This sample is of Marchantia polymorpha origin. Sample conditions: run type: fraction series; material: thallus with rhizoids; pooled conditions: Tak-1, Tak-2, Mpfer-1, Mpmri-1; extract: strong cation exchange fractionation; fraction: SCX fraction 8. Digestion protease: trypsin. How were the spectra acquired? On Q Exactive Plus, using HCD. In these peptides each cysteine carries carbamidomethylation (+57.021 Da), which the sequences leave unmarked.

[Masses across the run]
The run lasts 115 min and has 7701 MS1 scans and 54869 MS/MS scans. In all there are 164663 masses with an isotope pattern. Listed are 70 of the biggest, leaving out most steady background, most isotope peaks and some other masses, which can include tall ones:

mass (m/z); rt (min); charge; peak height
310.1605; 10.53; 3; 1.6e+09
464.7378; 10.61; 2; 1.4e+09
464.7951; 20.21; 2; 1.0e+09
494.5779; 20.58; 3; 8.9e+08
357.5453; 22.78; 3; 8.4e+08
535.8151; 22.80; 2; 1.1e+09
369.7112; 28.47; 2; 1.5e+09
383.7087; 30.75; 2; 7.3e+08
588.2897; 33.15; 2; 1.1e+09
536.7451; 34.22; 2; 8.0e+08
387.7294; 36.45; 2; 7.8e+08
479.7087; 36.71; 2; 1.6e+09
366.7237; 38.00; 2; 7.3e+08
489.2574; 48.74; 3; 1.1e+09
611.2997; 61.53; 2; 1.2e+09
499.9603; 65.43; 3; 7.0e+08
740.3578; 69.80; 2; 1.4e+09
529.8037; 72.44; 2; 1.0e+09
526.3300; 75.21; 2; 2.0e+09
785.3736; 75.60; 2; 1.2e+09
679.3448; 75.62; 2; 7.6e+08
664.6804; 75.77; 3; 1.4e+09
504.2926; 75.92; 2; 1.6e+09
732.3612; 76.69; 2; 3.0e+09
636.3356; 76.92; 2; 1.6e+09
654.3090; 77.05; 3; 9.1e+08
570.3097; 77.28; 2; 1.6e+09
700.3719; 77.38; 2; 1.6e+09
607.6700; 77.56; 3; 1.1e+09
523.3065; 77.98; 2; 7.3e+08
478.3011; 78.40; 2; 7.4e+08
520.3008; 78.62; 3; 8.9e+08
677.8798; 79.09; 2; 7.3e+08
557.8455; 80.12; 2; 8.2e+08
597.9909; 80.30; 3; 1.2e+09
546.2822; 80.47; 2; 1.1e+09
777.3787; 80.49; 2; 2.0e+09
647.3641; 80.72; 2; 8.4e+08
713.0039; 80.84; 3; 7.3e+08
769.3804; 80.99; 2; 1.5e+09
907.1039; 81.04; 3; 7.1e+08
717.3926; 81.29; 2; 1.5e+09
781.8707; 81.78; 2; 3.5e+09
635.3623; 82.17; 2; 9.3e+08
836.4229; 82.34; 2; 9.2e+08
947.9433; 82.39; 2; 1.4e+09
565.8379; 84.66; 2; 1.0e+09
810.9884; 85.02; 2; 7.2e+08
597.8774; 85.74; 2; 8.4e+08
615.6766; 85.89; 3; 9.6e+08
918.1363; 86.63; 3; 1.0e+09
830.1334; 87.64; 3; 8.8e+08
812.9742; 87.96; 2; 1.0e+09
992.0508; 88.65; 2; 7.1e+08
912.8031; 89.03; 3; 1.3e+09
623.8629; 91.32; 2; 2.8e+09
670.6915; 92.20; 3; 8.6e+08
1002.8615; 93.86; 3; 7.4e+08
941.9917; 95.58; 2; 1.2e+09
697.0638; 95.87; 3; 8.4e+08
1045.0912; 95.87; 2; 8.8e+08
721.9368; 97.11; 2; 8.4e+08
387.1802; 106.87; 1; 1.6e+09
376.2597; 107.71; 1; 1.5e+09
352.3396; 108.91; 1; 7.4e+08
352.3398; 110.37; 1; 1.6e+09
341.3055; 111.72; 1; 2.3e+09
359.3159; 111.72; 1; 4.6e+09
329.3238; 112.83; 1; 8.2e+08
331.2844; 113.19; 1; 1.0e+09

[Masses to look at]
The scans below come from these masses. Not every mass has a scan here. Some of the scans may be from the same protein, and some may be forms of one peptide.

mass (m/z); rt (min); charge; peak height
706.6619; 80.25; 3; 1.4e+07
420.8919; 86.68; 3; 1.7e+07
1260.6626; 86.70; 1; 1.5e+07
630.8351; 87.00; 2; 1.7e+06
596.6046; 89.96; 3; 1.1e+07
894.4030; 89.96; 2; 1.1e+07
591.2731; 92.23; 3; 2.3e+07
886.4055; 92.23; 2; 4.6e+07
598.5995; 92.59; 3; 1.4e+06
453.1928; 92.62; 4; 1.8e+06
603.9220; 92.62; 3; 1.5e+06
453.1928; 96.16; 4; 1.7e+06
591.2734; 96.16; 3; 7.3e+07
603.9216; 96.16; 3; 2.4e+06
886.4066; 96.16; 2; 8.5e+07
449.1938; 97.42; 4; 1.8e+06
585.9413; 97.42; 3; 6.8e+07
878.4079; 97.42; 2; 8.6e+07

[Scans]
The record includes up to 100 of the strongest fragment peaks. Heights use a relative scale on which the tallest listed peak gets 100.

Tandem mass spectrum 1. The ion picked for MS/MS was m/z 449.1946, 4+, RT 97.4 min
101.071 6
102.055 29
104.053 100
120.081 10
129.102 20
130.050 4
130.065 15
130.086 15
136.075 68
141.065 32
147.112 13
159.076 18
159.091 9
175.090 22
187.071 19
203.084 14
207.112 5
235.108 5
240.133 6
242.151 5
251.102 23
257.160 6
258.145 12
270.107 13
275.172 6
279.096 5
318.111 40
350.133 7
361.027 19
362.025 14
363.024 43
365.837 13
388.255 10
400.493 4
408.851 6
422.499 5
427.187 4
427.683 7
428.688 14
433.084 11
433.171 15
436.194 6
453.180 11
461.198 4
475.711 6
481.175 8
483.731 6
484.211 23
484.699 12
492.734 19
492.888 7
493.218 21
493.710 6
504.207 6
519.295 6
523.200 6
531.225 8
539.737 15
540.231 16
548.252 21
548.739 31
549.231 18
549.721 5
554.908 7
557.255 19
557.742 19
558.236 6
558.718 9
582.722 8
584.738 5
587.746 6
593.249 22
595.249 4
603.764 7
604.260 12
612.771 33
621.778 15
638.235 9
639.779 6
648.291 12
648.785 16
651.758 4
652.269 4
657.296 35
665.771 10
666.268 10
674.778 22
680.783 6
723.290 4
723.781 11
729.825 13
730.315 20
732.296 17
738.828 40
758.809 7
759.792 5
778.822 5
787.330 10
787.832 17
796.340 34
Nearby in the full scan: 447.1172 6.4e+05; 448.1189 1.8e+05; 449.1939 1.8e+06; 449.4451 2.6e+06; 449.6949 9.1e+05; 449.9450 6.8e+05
Interpreted peaks: no ion series assigned
Best hit: no reliable match

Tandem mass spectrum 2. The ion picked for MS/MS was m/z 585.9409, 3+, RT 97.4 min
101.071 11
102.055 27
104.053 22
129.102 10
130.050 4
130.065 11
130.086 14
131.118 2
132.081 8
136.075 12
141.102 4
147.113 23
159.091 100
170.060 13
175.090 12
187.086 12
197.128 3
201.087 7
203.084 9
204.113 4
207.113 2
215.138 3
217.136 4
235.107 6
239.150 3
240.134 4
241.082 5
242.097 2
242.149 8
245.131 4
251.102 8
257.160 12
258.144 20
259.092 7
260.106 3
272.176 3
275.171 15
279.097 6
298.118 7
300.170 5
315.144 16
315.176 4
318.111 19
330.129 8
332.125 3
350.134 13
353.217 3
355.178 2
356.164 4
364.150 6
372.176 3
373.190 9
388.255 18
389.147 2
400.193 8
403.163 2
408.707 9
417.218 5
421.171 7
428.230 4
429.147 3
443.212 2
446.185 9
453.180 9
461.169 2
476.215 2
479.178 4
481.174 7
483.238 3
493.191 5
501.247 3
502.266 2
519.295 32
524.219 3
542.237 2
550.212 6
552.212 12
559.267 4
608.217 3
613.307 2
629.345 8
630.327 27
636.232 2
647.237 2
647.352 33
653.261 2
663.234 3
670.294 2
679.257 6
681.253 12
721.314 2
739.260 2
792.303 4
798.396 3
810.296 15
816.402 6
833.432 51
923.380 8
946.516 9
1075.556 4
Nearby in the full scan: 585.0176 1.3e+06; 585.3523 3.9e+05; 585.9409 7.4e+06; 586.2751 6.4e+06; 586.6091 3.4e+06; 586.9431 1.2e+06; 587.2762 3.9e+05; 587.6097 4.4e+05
Interpreted peaks: y1 = 147.113, y2 = 275.171, y3 = 388.255, y4 = 519.295, y5 = 647.352, y6 = 833.432, y6^2+ = 417.218, y7 = 946.516, y8 = 1075.556, b2 = 203.084, b3 = 318.111, b4 = 481.174, b5 = 552.212, b6 = 681.253, b7 = 810.296, b8 = 923.380, y1-H2O = 129.102, y1-NH3 = 130.086, y2-H2O = 257.160, y2-NH3 = 258.144, y4-NH3 = 502.266, y5-NH3 = 630.327, y6-NH3 = 816.402, y6-NH3^2+ = 408.707, a2 = 175.090, a4 = 453.180, a5 = 524.219, a6 = 653.261, int(AE) = 201.087, int(YA-CO) = 207.113, int(ML-CO) = 217.136, int(YA) = 235.107, int(EE-H2O) = 241.082, int(LQ) = 242.149, int(ML) = 245.131, int(DY-CO) = 251.102, int(EE) = 259.092, int(QM) = 260.106, int(LW-CO) = 272.176, int(DY) = 279.097, int(LW) = 300.170, int(WQ) = 315.144, int(AEE) = 330.129, int(ADY) = 350.134, int(YAE) = 364.150, int(EEL) = 372.176, int(QML) = 373.190, int(ADYA) = 421.171, int(LWQ) = 428.230, int(AEEL) = 443.212, int(WQM) = 446.185, int(DYAE) = 479.178, int(YAEE) = 493.191, int(QMLQ) = 501.247, int(LWQM) = 559.267, imm(Q) = 101.071, imm(E) = 102.055, imm(M) = 104.053, imm(Y) = 136.075, imm(W) = 159.091
Best hit: MADYAEELWQMLQK
Confidence: 99%
Also possible: none
From: Ferredoxin--NADP reductase, chloroplastic (AXG93_3612s1120, A0A176WBD1)

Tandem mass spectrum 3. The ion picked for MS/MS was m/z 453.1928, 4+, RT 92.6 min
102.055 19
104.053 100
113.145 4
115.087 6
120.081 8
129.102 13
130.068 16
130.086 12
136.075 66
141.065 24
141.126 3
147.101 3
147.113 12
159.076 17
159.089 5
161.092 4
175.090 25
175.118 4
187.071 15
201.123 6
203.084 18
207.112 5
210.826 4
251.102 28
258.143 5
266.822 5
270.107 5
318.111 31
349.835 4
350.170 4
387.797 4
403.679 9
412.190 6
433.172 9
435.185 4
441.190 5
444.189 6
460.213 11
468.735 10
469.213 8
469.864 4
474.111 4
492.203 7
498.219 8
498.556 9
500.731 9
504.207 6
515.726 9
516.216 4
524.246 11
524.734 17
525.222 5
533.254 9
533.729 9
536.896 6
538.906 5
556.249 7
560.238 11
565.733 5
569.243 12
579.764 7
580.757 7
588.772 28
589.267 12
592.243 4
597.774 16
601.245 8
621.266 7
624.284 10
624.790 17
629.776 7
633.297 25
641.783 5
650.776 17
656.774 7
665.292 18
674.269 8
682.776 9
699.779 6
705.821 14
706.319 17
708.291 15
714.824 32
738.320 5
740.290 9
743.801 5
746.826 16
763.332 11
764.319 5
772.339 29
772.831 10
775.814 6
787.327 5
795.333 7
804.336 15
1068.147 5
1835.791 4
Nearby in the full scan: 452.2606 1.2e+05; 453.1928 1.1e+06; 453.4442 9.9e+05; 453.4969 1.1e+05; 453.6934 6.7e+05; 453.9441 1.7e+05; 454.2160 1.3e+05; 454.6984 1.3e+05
Interpreted peaks: no ion series assigned
Best hit: not identified

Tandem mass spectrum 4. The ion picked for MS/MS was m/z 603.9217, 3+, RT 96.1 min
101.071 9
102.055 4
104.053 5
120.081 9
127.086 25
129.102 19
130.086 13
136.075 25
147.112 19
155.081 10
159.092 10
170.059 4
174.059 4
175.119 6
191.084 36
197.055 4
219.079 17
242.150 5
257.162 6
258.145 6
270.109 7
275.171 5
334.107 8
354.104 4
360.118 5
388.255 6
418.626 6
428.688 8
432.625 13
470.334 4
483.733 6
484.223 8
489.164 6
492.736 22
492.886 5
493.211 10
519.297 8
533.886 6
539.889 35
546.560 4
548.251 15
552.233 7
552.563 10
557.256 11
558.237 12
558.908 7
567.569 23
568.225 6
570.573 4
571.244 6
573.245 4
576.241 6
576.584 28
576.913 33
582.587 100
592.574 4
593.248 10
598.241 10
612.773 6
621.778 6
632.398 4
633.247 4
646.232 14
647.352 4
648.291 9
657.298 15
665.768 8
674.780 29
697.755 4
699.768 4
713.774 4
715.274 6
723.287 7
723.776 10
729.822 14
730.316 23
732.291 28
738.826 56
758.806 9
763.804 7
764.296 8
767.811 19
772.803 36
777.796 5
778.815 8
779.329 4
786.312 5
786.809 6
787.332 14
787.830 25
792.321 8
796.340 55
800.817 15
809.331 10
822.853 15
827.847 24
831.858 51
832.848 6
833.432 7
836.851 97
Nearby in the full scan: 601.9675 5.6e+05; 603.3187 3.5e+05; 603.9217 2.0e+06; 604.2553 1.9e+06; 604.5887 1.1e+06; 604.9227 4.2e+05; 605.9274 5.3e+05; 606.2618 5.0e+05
Compared with scan 2, this peptide measures about 53.94 Da heavier. The peaks in common include that scan's y1, y2, y3, y4, y5 and y6.
Interpreted peaks: y1 = 147.112, y2 = 275.171, y3 = 388.255, y4 = 519.297, y5 = 647.352, y6 = 833.432, y8^2+ = 557.256, y9^2+ = 621.778, y10^2+ = 657.298, y11^2+ = 738.826, y11^3+ = 492.886, y12^2+ = 796.340, y13^2+ = 831.858, b2 = 219.079, b3 = 334.107, y1-H2O = 129.102, y1-NH3 = 130.086, y2-H2O = 257.162, y2-NH3 = 258.145, y8-H2O^2+ = 548.251, y9-H2O^2+ = 612.773, y10-H2O^2+ = 648.291, y11-H2O^2+ = 729.822, y11-NH3^2+ = 730.316, y12-H2O^2+ = 787.332, y12-NH3^2+ = 787.830, y13-H2O^2+ = 822.853, b2-CH4SO = 155.081, b3-CH4SO = 270.109, b6-CH4SO = 633.247, a2 = 191.084, precursor-CH4SO^3+ = 582.587, precursor-NH3^3+ = 598.241, imm(Q) = 101.071, imm(E) = 102.055, imm(M) = 104.053, imm(Y) = 136.075, imm(W) = 159.092
Best hit: M(ox)ADYAEELWQMLQK and a calcium ion in place of two protons (+37.947 Da), position not fixed by the fragments
Confidence: 90%
Also possible: none
From: Ferredoxin--NADP reductase, chloroplastic (AXG93_3612s1120, A0A176WBD1)

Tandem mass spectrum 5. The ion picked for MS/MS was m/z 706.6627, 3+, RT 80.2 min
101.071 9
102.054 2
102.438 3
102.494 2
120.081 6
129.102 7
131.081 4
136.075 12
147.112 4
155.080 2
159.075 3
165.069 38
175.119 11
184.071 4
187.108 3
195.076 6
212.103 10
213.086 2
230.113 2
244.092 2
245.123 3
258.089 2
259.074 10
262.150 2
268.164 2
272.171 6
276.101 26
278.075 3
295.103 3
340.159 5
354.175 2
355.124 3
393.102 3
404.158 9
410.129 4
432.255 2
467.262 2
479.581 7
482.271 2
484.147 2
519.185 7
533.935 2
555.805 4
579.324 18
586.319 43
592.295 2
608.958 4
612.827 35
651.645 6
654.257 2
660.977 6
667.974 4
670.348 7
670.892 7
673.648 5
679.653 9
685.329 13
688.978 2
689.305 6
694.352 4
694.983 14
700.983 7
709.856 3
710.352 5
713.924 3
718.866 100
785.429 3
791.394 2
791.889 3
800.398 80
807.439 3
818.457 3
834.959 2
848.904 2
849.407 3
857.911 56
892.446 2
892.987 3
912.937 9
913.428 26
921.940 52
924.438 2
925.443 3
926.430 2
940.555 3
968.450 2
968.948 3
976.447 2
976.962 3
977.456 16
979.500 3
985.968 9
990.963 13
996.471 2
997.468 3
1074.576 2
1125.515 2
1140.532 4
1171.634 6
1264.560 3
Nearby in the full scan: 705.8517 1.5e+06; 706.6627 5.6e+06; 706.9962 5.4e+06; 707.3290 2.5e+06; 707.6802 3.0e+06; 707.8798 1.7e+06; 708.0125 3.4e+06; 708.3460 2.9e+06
Interpreted peaks: y1 = 175.119, y2 = 262.150, y4 = 432.255, y5 = 579.324, y6 = 694.352, y7 = 807.439, y8^2+ = 482.271, y9^2+ = 555.805, y10^2+ = 612.827, y12^2+ = 718.866, y13^2+ = 800.398, y14^2+ = 857.911, y15^2+ = 921.940, y16^2+ = 985.968, b2 = 276.101, b3 = 404.158, b4 = 519.185, y2-NH3 = 245.123, y12-H2O^2+ = 709.856, y12-NH3^2+ = 710.352, y13-H2O^2+ = 791.394, y13-NH3^2+ = 791.889, y14-H2O^2+ = 848.904, y15-H2O^2+ = 912.937, y15-NH3^2+ = 913.428, y16-H2O^2+ = 976.962, y16-NH3^2+ = 977.456, b2-CH4SO = 212.103, b2-H2O = 258.089, b2-NH3 = 259.074, b3-CH4SO = 340.159, precursor-CH4SO^3+ = 685.329, precursor-NH3^3+ = 700.983, int(VS) = 187.108, int(PD) = 213.086, int(QD) = 244.092, imm(Q) = 101.071, imm(F) = 120.081, imm(Y) = 136.075, y14-H2O^2+ 13C = 849.407
Best hit: M(ox)QQDYPDNFRLDFAVSR
Confidence: 99%
Also possible: none
From: Ferredoxin--NADP reductase, chloroplastic (AXG93_3612s1120, A0A176WBD1)

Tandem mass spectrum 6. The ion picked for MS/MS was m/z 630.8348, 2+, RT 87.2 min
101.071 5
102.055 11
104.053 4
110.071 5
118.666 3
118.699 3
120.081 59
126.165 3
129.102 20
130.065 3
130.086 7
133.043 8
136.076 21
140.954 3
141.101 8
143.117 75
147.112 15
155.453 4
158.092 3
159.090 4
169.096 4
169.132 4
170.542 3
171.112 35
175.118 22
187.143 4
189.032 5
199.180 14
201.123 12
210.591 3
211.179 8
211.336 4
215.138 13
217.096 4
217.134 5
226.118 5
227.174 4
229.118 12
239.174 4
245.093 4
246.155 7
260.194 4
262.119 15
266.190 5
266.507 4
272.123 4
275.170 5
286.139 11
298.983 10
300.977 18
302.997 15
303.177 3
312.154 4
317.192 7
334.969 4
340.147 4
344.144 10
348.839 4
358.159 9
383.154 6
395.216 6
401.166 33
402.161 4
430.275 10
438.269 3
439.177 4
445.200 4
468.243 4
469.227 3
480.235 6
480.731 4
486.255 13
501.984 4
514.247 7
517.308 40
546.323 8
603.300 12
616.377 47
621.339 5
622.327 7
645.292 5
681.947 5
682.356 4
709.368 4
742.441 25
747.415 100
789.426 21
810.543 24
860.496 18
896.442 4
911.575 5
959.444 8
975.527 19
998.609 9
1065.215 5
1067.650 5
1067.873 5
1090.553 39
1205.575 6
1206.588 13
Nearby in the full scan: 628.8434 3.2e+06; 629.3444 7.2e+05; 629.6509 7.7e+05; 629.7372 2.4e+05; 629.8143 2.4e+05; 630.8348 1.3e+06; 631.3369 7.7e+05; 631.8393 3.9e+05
Interpreted peaks: y1 = 175.118, y2 = 246.155, y3 = 317.192, y4 = 430.275, y5 = 517.308, y6 = 616.377, y7 = 747.415, y8 = 860.496, y9 = 975.527, y10 = 1090.553, b2 = 171.112, b3 = 286.139, b4 = 401.166, b5 = 514.247, b6 = 645.292, y1-NH3 = 158.092, b4-H2O = 383.154, a2 = 143.117, a5 = 486.255, int(SL) = 201.123, int(ID) = 229.118, int(IDD) = 344.144, imm(M) = 104.053
Best hit: GIDDIMVSLAAR
Confidence: 99%
Also possible: none
From: Ferredoxin--NADP reductase, chloroplastic (AXG93_3612s1120, A0A176WBD1)

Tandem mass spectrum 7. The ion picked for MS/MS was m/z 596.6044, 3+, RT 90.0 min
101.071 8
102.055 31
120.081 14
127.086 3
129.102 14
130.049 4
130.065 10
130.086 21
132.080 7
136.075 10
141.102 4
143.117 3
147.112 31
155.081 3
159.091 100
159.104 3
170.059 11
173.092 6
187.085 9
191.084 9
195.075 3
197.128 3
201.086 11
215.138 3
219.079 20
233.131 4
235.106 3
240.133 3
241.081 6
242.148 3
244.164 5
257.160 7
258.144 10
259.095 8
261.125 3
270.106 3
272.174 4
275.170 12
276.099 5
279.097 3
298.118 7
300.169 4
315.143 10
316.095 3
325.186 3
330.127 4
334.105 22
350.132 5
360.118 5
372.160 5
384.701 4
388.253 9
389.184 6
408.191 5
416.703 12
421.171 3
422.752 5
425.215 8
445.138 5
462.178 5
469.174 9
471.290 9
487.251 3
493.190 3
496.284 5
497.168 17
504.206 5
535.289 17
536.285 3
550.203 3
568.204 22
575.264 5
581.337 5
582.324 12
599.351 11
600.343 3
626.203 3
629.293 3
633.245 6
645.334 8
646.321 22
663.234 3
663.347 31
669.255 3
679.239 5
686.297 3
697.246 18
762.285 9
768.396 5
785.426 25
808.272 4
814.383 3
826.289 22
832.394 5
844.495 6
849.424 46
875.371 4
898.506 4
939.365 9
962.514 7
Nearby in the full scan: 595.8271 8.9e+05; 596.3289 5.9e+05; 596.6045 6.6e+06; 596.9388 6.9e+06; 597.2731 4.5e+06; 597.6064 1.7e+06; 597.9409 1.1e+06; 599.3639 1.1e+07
Relative to scan 4, the neutral mass is about 21.95 Da lighter. Shared peaks include scan 4's b2, b3, y1, y2 and y3. Moved by the same mass, divided by the ion's charge: scan 4's y10^2+ to 646.321.
Interpreted peaks: y1 = 147.112, y2 = 275.170, y3 = 388.253, y4 = 535.289, y5 = 663.347, y6 = 849.424, y6^2+ = 425.215, y7 = 962.514, y10^2+ = 646.321, b2 = 219.079, b3 = 334.105, b4 = 497.168, b5 = 568.204, b6 = 697.246, b7 = 826.289, b8 = 939.365, y1-H2O = 129.102, y1-NH3 = 130.086, y2-H2O = 257.160, y2-NH3 = 258.144, y4-CH4SO = 471.290, y5-CH4SO = 599.351, y6-CH4SO = 785.426, y6-NH3 = 832.394, y6-NH3^2+ = 416.703, y7-CH4SO = 898.506, b2-CH4SO = 155.081, b3-CH4SO = 270.106, b3-H2O = 316.095, b5-CH4SO = 504.206, b6-CH4SO = 633.245, b6-H2O = 679.239, b7-H2O = 808.272, b8-CH4SO = 875.371, a2 = 191.084, a4 = 469.174, a6 = 669.255, int(AE-CO) = 173.092, int(AE) = 201.086, int(M(ox)L-CO) = 233.131, int(YA) = 235.106, int(LQ) = 242.148, int(M(ox)L) = 261.125, int(LW-CO) = 272.174, int(QM(ox)) = 276.099, int(DY) = 279.097, int(LW) = 300.169, int(WQ) = 315.143, int(AEE) = 330.127, int(ADY) = 350.132, int(QM(ox)L) = 389.184, int(ADYA) = 421.171, int(WQM(ox)) = 462.178, int(YAEE) = 493.190, int(LWQM(ox)) = 575.264, imm(Q) = 101.071, imm(E) = 102.055, imm(Y) = 136.075, imm(W) = 159.091
Best hit: M(ox)ADYAEELWQM(ox)LQK
Confidence: 99%
Also possible: none
From: Ferredoxin--NADP reductase, chloroplastic (AXG93_3612s1120, A0A176WBD1)

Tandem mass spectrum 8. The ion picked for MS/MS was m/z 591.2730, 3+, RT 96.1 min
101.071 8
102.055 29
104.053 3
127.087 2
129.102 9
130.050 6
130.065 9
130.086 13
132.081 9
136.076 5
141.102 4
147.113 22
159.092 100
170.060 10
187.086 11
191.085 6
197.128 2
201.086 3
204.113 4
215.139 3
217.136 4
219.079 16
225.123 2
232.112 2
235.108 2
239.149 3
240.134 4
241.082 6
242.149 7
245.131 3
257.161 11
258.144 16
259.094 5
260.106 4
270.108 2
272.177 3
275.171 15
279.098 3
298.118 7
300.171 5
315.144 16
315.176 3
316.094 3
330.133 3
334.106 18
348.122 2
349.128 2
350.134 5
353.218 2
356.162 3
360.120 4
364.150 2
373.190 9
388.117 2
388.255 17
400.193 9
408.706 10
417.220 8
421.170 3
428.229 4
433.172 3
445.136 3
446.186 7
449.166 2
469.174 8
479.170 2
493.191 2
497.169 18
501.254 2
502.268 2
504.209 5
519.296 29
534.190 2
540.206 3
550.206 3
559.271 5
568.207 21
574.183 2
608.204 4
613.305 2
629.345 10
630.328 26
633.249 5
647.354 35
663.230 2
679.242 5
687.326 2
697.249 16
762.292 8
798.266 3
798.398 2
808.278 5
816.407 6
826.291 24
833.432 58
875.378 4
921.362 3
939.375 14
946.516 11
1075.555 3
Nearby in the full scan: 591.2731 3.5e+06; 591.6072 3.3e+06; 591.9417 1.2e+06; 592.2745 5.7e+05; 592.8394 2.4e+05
Compared with scan 7, this peptide measures about 15.99 Da lighter. Shared peaks include scan 7's b4, b5, b6, b7, b8, y1, y2 and y3. Moved by the same mass, divided by the ion's charge: that scan's y4 to 519.296, y5 to 647.354, y6 to 833.432, y6^2+ to 417.220, y7 to 946.516.
Interpreted peaks: y1 = 147.113, y2 = 275.171, y3 = 388.255, y4 = 519.296, y5 = 647.354, y6 = 833.432, y6^2+ = 417.220, y7 = 946.516, y8 = 1075.555, b2 = 219.079, b3 = 334.106, b4 = 497.169, b5 = 568.207, b6 = 697.249, b7 = 826.291, b8 = 939.375, y1-H2O = 129.102, y1-NH3 = 130.086, y2-H2O = 257.161, y2-NH3 = 258.144, y4-NH3 = 502.268, y5-NH3 = 630.328, y6-NH3 = 816.407, y6-NH3^2+ = 408.706, b3-CH4SO = 270.108, b3-H2O = 316.094, b4-CH4SO = 433.172, b5-CH4SO = 504.209, b6-CH4SO = 633.249, b6-H2O = 679.242, b7-CH4SO = 762.292, b7-H2O = 808.278, b8-CH4SO = 875.378, b8-H2O = 921.362, a2 = 191.085, a4 = 469.174, int(AE) = 201.086, int(ML-CO) = 217.136, int(QM-CO) = 232.112, int(YA) = 235.108, int(EE-H2O) = 241.082, int(LQ) = 242.149, int(ML) = 245.131, int(EE) = 259.094, int(QM) = 260.106, int(LW-CO) = 272.177, int(DY) = 279.098, int(LW) = 300.171, int(WQ) = 315.144, int(ADY) = 350.134, int(YAE) = 364.150, int(QML) = 373.190, int(ADYA) = 421.170, int(LWQ) = 428.229, int(WQM) = 446.186, int(YAEE) = 493.191, int(LWQM) = 559.271, imm(Q) = 101.071, imm(E) = 102.055, imm(M) = 104.053, imm(Y) = 136.076, imm(W) = 159.092
Best hit: M(ox)ADYAEELWQMLQK
Confidence: 99%
Also possible: none
From: Ferredoxin--NADP reductase, chloroplastic (AXG93_3612s1120, A0A176WBD1)

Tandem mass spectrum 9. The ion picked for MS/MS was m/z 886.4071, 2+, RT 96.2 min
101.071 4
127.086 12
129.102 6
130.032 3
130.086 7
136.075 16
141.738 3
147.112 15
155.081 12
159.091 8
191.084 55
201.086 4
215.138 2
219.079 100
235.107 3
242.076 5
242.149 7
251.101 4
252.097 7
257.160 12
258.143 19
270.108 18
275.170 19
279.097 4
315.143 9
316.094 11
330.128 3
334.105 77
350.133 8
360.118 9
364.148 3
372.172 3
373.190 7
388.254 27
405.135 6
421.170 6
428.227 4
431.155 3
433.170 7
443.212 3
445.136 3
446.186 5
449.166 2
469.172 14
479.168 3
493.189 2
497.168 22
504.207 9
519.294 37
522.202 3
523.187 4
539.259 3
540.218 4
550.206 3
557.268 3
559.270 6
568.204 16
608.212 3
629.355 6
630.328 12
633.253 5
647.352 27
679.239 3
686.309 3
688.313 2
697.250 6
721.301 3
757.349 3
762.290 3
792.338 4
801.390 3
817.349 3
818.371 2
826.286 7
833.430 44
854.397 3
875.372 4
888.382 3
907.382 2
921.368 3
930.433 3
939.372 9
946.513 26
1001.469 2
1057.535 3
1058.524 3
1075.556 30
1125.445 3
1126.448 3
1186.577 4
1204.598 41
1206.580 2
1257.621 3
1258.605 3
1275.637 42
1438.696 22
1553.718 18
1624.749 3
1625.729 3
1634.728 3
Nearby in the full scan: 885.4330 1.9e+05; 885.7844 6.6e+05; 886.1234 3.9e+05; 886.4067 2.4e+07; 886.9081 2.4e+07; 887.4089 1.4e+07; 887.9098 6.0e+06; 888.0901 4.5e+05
Same neutral mass as scan 8, at another charge and at about the same time. Shared peaks include scan 8's y1, y2, y3, y4, y5, y6, y7 and y8.
Interpreted peaks: y1 = 147.112, y2 = 275.170, y3 = 388.254, y4 = 519.294, y5 = 647.352, y6 = 833.430, y7 = 946.513, y8 = 1075.556, y9 = 1204.598, y10 = 1275.637, y11 = 1438.696, y12 = 1553.718, y13 = 1624.749, b2 = 219.079, b3 = 334.105, b4 = 497.168, b5 = 568.204, b6 = 697.250, b7 = 826.286, b8 = 939.372, b9 = 1125.445, y1-H2O = 129.102, y1-NH3 = 130.086, y2-H2O = 257.160, y2-NH3 = 258.143, y5-NH3 = 630.328, y8-NH3 = 1058.524, y9-H2O = 1186.577, y10-H2O = 1257.621, y10-NH3 = 1258.605, b2-CH4SO = 155.081, b3-CH4SO = 270.108, b3-H2O = 316.094, b4-CH4SO = 433.170, b5-CH4SO = 504.207, b6-CH4SO = 633.253, b6-H2O = 679.239, b7-CH4SO = 762.290, b8-CH4SO = 875.372, b8-H2O = 921.368, a2 = 191.084, a4 = 469.172, precursor-CH4SO^2+ = 854.397, int(AE) = 201.086, int(YA) = 235.107, int(LQ) = 242.149, int(DY-CO) = 251.101, int(DY) = 279.097, int(WQ) = 315.143, int(AEE) = 330.128, int(ADY) = 350.133, int(YAE) = 364.148, int(EEL) = 372.172, int(QML) = 373.190, int(ADYA) = 421.170, int(LWQ) = 428.227, int(AEEL) = 443.212, int(WQM) = 446.186, int(YAEE) = 493.189, int(ELWQ) = 557.268, int(LWQM) = 559.270, imm(Q) = 101.071, imm(Y) = 136.075, imm(W) = 159.091, b9 13C = 1126.448
Best hit: M(ox)ADYAEELWQMLQK
Confidence: 99%
Also possible: none
From: Ferredoxin--NADP reductase, chloroplastic (AXG93_3612s1120, A0A176WBD1)

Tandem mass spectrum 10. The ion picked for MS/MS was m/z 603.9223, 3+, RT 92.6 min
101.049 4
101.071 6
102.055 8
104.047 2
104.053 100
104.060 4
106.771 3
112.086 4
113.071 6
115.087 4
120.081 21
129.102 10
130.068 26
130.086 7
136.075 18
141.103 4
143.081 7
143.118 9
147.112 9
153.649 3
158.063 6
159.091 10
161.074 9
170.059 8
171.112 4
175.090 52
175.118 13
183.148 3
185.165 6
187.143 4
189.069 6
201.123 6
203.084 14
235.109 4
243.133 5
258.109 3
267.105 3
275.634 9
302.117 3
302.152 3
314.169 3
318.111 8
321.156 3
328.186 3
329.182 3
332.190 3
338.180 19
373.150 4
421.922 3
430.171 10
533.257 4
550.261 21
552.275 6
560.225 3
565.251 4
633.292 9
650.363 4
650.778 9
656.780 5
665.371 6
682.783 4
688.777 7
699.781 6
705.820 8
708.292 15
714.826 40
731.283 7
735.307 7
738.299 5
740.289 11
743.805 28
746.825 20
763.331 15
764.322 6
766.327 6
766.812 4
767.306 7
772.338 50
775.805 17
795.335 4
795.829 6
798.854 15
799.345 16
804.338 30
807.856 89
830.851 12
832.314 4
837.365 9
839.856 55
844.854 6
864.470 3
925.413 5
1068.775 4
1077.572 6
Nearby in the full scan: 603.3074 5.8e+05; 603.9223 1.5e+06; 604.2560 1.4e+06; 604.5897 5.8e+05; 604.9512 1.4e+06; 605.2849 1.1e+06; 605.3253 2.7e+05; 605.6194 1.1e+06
Interpreted peaks: no ion series assigned
Best hit: no confident match

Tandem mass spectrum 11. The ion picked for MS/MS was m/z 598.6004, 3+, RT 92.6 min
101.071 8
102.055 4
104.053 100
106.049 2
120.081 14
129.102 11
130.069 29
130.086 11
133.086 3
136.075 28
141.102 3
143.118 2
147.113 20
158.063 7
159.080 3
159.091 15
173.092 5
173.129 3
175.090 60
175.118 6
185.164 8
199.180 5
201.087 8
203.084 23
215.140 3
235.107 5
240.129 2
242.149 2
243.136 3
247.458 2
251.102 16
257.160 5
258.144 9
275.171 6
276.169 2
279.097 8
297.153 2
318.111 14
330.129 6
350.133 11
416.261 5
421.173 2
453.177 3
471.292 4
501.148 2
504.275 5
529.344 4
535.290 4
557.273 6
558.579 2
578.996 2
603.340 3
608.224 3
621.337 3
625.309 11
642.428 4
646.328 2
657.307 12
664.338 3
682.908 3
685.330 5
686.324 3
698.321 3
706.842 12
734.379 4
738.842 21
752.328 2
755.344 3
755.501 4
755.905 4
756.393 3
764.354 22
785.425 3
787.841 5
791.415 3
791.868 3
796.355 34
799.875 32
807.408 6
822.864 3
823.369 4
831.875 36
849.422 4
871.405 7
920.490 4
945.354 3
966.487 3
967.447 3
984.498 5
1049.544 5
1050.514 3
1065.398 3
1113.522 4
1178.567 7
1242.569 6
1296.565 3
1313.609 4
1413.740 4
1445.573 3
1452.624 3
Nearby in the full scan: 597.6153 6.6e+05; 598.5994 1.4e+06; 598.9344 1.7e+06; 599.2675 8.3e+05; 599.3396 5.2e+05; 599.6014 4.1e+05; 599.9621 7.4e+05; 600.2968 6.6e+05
Relative to scan 7, this peptide measures about 5.99 Da heavier. The peaks in common include that scan's y1, y2, y4 and y6. Moved by the same mass: scan 7's b8 to 945.354.
Interpreted peaks: y1 = 147.113, y2 = 275.171, y4 = 535.290, y6 = 849.422, y8 = 1113.522, y8^2+ = 557.273, y9 = 1242.569, y10 = 1313.609, y10^2+ = 657.307, y11^2+ = 738.842, y12^2+ = 796.355, y13^2+ = 831.875, b2 = 203.084, b3 = 318.111, b8 = 945.354, y1-H2O = 129.102, y1-NH3 = 130.086, y2-H2O = 257.160, y2-NH3 = 258.144, y4-CH4SO = 471.292, y5-NH3 = 646.328, y6-CH4SO = 785.425, y10-CH4SO^2+ = 625.309, y11-CH4SO^2+ = 706.842, y12-CH4SO^2+ = 764.354, y12-NH3^2+ = 787.841, y13-CH4SO^2+ = 799.875, y13-H2O^2+ = 822.864, y13-NH3^2+ = 823.369, a2 = 175.090, int(AE-CO) = 173.092, int(AE) = 201.087, int(YA) = 235.107, int(LQ) = 242.149, int(DY-CO) = 251.102, int(DY) = 279.097, int(ADY) = 350.133, int(ADYA) = 421.173, imm(Q) = 101.071, imm(E) = 102.055, imm(M) = 104.053, imm(Y) = 136.075, imm(W) = 159.091
Best hit: MADYAEELWQM(ox)LQK, carrying a sodium ion in place of a proton (+21.982 Da) at an undetermined site
Confidence: 90%
Also possible: none
From: Ferredoxin--NADP reductase, chloroplastic (AXG93_3612s1120, A0A176WBD1)

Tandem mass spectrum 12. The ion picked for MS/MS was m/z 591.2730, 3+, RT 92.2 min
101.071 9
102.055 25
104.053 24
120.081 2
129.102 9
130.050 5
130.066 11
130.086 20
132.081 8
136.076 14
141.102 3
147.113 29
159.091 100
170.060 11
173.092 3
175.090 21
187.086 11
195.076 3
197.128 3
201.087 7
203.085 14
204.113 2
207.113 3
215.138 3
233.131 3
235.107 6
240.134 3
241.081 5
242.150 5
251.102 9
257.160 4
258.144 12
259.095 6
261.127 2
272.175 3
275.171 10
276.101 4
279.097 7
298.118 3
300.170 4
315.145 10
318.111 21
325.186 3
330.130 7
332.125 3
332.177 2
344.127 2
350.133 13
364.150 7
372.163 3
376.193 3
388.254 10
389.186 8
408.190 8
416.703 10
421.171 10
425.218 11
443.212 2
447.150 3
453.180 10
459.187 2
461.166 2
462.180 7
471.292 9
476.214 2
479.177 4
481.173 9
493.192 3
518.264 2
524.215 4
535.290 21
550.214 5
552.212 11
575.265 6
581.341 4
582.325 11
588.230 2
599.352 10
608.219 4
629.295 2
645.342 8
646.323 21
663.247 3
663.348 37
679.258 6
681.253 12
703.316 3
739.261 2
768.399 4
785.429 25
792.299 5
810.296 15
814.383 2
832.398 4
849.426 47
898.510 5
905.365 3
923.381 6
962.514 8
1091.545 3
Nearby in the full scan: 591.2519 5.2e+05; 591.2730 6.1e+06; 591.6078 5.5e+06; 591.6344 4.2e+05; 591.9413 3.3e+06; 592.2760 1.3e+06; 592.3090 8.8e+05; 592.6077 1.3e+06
Same precursor as scan 8, but 4 min earlier. A modification may sit on another residue here, which would move the fragments between the two sites. Shared peaks include scan 8's y1, y2 and y3.
Interpreted peaks: y1 = 147.113, y2 = 275.171, y3 = 388.254, y4 = 535.290, y5 = 663.348, y5^2+ = 332.177, y6 = 849.426, y6^2+ = 425.218, y7 = 962.514, y8 = 1091.545, y10^2+ = 646.323, b2 = 203.085, b3 = 318.111, b4 = 481.173, b5 = 552.212, b6 = 681.253, b7 = 810.296, b8 = 923.381, y1-H2O = 129.102, y1-NH3 = 130.086, y2-H2O = 257.160, y2-NH3 = 258.144, y4-CH4SO = 471.292, y4-NH3 = 518.264, y5-CH4SO = 599.352, y6-CH4SO = 785.429, y6-NH3 = 832.398, y6-NH3^2+ = 416.703, y7-CH4SO = 898.510, b6-H2O = 663.247, b8-H2O = 905.365, a2 = 175.090, a4 = 453.180, a5 = 524.215, int(AE-CO) = 173.092, int(AE) = 201.087, int(YA-CO) = 207.113, int(M(ox)L-CO) = 233.131, int(YA) = 235.107, int(LQ) = 242.150, int(DY-CO) = 251.102, int(M(ox)L) = 261.127, int(LW-CO) = 272.175, int(QM(ox)) = 276.101, int(DY) = 279.097, int(LW) = 300.170, int(WQ) = 315.145, int(AEE) = 330.130, int(ADY) = 350.133, int(YAE) = 364.150, int(QM(ox)L) = 389.186, int(ADYA) = 421.171, int(AEEL) = 443.212, int(WQM(ox)) = 462.180, int(DYAE) = 479.177, int(YAEE) = 493.192, int(LWQM(ox)) = 575.265, imm(Q) = 101.071, imm(E) = 102.055, imm(M) = 104.053, imm(Y) = 136.076, imm(W) = 159.091
Best hit: MADYAEELWQM(ox)LQK
Confidence: 99%
Also possible: none
From: Ferredoxin--NADP reductase, chloroplastic (AXG93_3612s1120, A0A176WBD1)

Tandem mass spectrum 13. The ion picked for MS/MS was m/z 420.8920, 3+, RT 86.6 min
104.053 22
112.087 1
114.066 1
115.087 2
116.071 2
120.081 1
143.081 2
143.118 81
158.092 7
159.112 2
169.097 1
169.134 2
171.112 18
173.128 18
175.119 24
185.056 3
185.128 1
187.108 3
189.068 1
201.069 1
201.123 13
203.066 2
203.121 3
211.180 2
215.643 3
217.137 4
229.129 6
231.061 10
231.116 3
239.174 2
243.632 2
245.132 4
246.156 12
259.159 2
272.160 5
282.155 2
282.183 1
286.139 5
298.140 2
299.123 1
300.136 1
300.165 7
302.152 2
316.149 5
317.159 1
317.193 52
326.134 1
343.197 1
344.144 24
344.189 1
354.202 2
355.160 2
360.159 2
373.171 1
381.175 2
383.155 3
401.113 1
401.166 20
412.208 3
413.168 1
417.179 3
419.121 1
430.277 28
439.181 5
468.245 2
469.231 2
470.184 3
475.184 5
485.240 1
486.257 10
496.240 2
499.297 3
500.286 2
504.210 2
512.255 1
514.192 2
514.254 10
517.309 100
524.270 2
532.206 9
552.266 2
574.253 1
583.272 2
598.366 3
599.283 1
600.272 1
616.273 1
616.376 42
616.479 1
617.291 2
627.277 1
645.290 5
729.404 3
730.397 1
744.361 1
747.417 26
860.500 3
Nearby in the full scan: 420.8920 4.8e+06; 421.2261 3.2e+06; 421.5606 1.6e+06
The same neutral mass as scan 6, in a different charge state. Recurring here: scan 6's y1, y2, y3, y4, y5, y6, y7 and y8.
Interpreted peaks: y1 = 175.119, y2 = 246.156, y3 = 317.193, y4 = 430.277, y4^2+ = 215.643, y5 = 517.309, y5^2+ = 259.159, y6 = 616.376, y7 = 747.417, y8 = 860.500, b2 = 171.112, b3 = 286.139, b4 = 401.166, b5 = 514.254, b6 = 645.290, b7 = 744.361, y1-NH3 = 158.092, y2-NH3 = 229.129, y3-NH3 = 300.165, y5-H2O = 499.297, y5-NH3 = 500.286, y6-H2O = 598.366, y7-H2O = 729.404, y7-NH3 = 730.397, b4-H2O = 383.155, b5-H2O = 496.240, b6-H2O = 627.277, a2 = 143.118, a4 = 373.171, a5 = 486.257, a6 = 617.291, int(AA-CO) = 115.087, int(AA) = 143.081, int(VS-CO) = 159.112, int(VS-H2O) = 169.097, int(SL-CO) = 173.128, int(LA) = 185.128, int(VS) = 187.108, int(SL) = 201.123, int(DD-CO) = 203.066, int(MV-CO) = 203.121, int(IM-CO) = 217.137, int(DD) = 231.061, int(MV) = 231.116, int(IM) = 245.132, int(SLA) = 272.160, int(SLAA) = 343.197, int(IDD) = 344.144, int(DIM) = 360.159, int(DDIM) = 475.184, imm(M) = 104.053, imm(R-NH3) = 112.087
Best hit: GIDDIMVSLAAR
Confidence: 99%
Also possible: none
From: Ferredoxin--NADP reductase, chloroplastic (AXG93_3612s1120, A0A176WBD1)

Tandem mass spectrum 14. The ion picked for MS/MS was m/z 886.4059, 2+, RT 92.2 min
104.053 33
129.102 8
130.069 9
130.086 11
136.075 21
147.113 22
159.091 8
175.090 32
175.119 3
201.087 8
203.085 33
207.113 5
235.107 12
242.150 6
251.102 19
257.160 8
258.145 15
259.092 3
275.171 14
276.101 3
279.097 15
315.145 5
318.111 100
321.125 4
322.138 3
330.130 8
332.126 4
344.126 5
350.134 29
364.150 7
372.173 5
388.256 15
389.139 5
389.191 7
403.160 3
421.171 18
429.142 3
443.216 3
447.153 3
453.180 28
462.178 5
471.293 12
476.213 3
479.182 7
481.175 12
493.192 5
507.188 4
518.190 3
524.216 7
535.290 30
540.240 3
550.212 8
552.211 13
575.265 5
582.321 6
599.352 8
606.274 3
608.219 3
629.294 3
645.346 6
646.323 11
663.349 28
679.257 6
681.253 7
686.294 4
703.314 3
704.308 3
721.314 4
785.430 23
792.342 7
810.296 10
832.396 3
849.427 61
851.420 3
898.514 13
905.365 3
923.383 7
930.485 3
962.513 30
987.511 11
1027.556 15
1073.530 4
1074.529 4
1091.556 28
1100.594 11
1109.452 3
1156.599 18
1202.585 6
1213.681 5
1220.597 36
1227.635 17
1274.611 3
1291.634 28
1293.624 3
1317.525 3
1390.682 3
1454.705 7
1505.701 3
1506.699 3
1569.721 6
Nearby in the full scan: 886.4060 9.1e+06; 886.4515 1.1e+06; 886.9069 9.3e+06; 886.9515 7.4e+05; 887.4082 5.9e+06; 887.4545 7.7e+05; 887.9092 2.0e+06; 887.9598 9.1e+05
The same neutral mass as scan 8, in a different charge state, but 4 min earlier. A modification may sit on another residue here, which would move the fragments between the two sites. The peaks in common include that scan's y1, y2 and y3.
Interpreted peaks: y1 = 147.113, y2 = 275.171, y3 = 388.256, y4 = 535.290, y5 = 663.349, y6 = 849.427, y7 = 962.513, y8 = 1091.556, y9 = 1220.597, y10 = 1291.634, y10^2+ = 646.323, y11 = 1454.705, y12 = 1569.721, b2 = 203.085, b3 = 318.111, b4 = 481.175, b5 = 552.211, b6 = 681.253, b7 = 810.296, b8 = 923.383, b9 = 1109.452, y1-H2O = 129.102, y1-NH3 = 130.086, y2-H2O = 257.160, y2-NH3 = 258.145, y4-CH4SO = 471.293, y5-CH4SO = 599.352, y6-CH4SO = 785.430, y6-NH3 = 832.396, y7-CH4SO = 898.514, y8-CH4SO = 1027.556, y8-NH3 = 1074.529, y9-CH4SO = 1156.599, y9-H2O = 1202.585, y10-CH4SO = 1227.635, y10-NH3 = 1274.611, b8-H2O = 905.365, a2 = 175.090, a4 = 453.180, a5 = 524.216, int(AE) = 201.087, int(YA-CO) = 207.113, int(YA) = 235.107, int(LQ) = 242.150, int(DY-CO) = 251.102, int(EE) = 259.092, int(QM(ox)) = 276.101, int(DY) = 279.097, int(WQ) = 315.145, int(AEE) = 330.130, int(ADY) = 350.134, int(YAE) = 364.150, int(EEL) = 372.173, int(ADYA) = 421.171, int(AEEL) = 443.216, int(WQM(ox)) = 462.178, int(YAEE) = 493.192, int(LWQM(ox)) = 575.265, imm(M) = 104.053, imm(Y) = 136.075, imm(W) = 159.091
Best hit: MADYAEELWQM(ox)LQK
Confidence: 99%
Also possible: none
From: Ferredoxin--NADP reductase, chloroplastic (AXG93_3612s1120, A0A176WBD1)

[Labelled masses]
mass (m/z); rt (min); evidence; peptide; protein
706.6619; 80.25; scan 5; M(ox)QQDYPDNFRLDFAVSR; Ferredoxin--NADP reductase, chloroplastic (A0A176WBD1)
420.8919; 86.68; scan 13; GIDDIMVSLAAR; Ferredoxin--NADP reductase, chloroplastic (A0A176WBD1)
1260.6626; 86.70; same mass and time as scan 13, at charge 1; GIDDIMVSLAAR; Ferredoxin--NADP reductase, chloroplastic (A0A176WBD1)
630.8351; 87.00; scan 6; GIDDIMVSLAAR; Ferredoxin--NADP reductase, chloroplastic (A0A176WBD1)
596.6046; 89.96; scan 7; M(ox)ADYAEELWQM(ox)LQK; Ferredoxin--NADP reductase, chloroplastic (A0A176WBD1)
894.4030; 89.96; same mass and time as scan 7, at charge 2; M(ox)ADYAEELWQM(ox)LQK; Ferredoxin--NADP reductase, chloroplastic (A0A176WBD1)
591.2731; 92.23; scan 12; MADYAEELWQM(ox)LQK; Ferredoxin--NADP reductase, chloroplastic (A0A176WBD1)
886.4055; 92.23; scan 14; MADYAEELWQM(ox)LQK; Ferredoxin--NADP reductase, chloroplastic (A0A176WBD1)
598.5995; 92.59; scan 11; MADYAEELWQM(ox)LQK with a sodium ion in place of a proton (+21.982 Da) (unlocalised); Ferredoxin--NADP reductase, chloroplastic (A0A176WBD1)
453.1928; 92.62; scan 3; unknown; -
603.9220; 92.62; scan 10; unknown; -
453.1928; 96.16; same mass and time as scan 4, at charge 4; M(ox)ADYAEELWQMLQK plus a calcium ion in place of two protons (+37.947 Da), site not determined; Ferredoxin--NADP reductase, chloroplastic (A0A176WBD1)
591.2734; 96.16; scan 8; M(ox)ADYAEELWQMLQK; Ferredoxin--NADP reductase, chloroplastic (A0A176WBD1)
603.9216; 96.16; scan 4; M(ox)ADYAEELWQMLQK plus a calcium ion in place of two protons (+37.947 Da), site not determined; Ferredoxin--NADP reductase, chloroplastic (A0A176WBD1)
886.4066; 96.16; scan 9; M(ox)ADYAEELWQMLQK; Ferredoxin--NADP reductase, chloroplastic (A0A176WBD1)
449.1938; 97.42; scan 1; unknown; -
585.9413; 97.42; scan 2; MADYAEELWQMLQK; Ferredoxin--NADP reductase, chloroplastic (A0A176WBD1)
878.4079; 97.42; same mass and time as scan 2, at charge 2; MADYAEELWQMLQK; Ferredoxin--NADP reductase, chloroplastic (A0A176WBD1)

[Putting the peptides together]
- Scans 2, 4, 5, 6, 7, 8, 9, 11, 12, 13 and 14: 3 peptides of Ferredoxin--NADP reductase, chloroplastic (AXG93_3612s1120, A0A176WBD1). These scans cover residues 278-294, 310-323 and 339-350 of its 373 residues.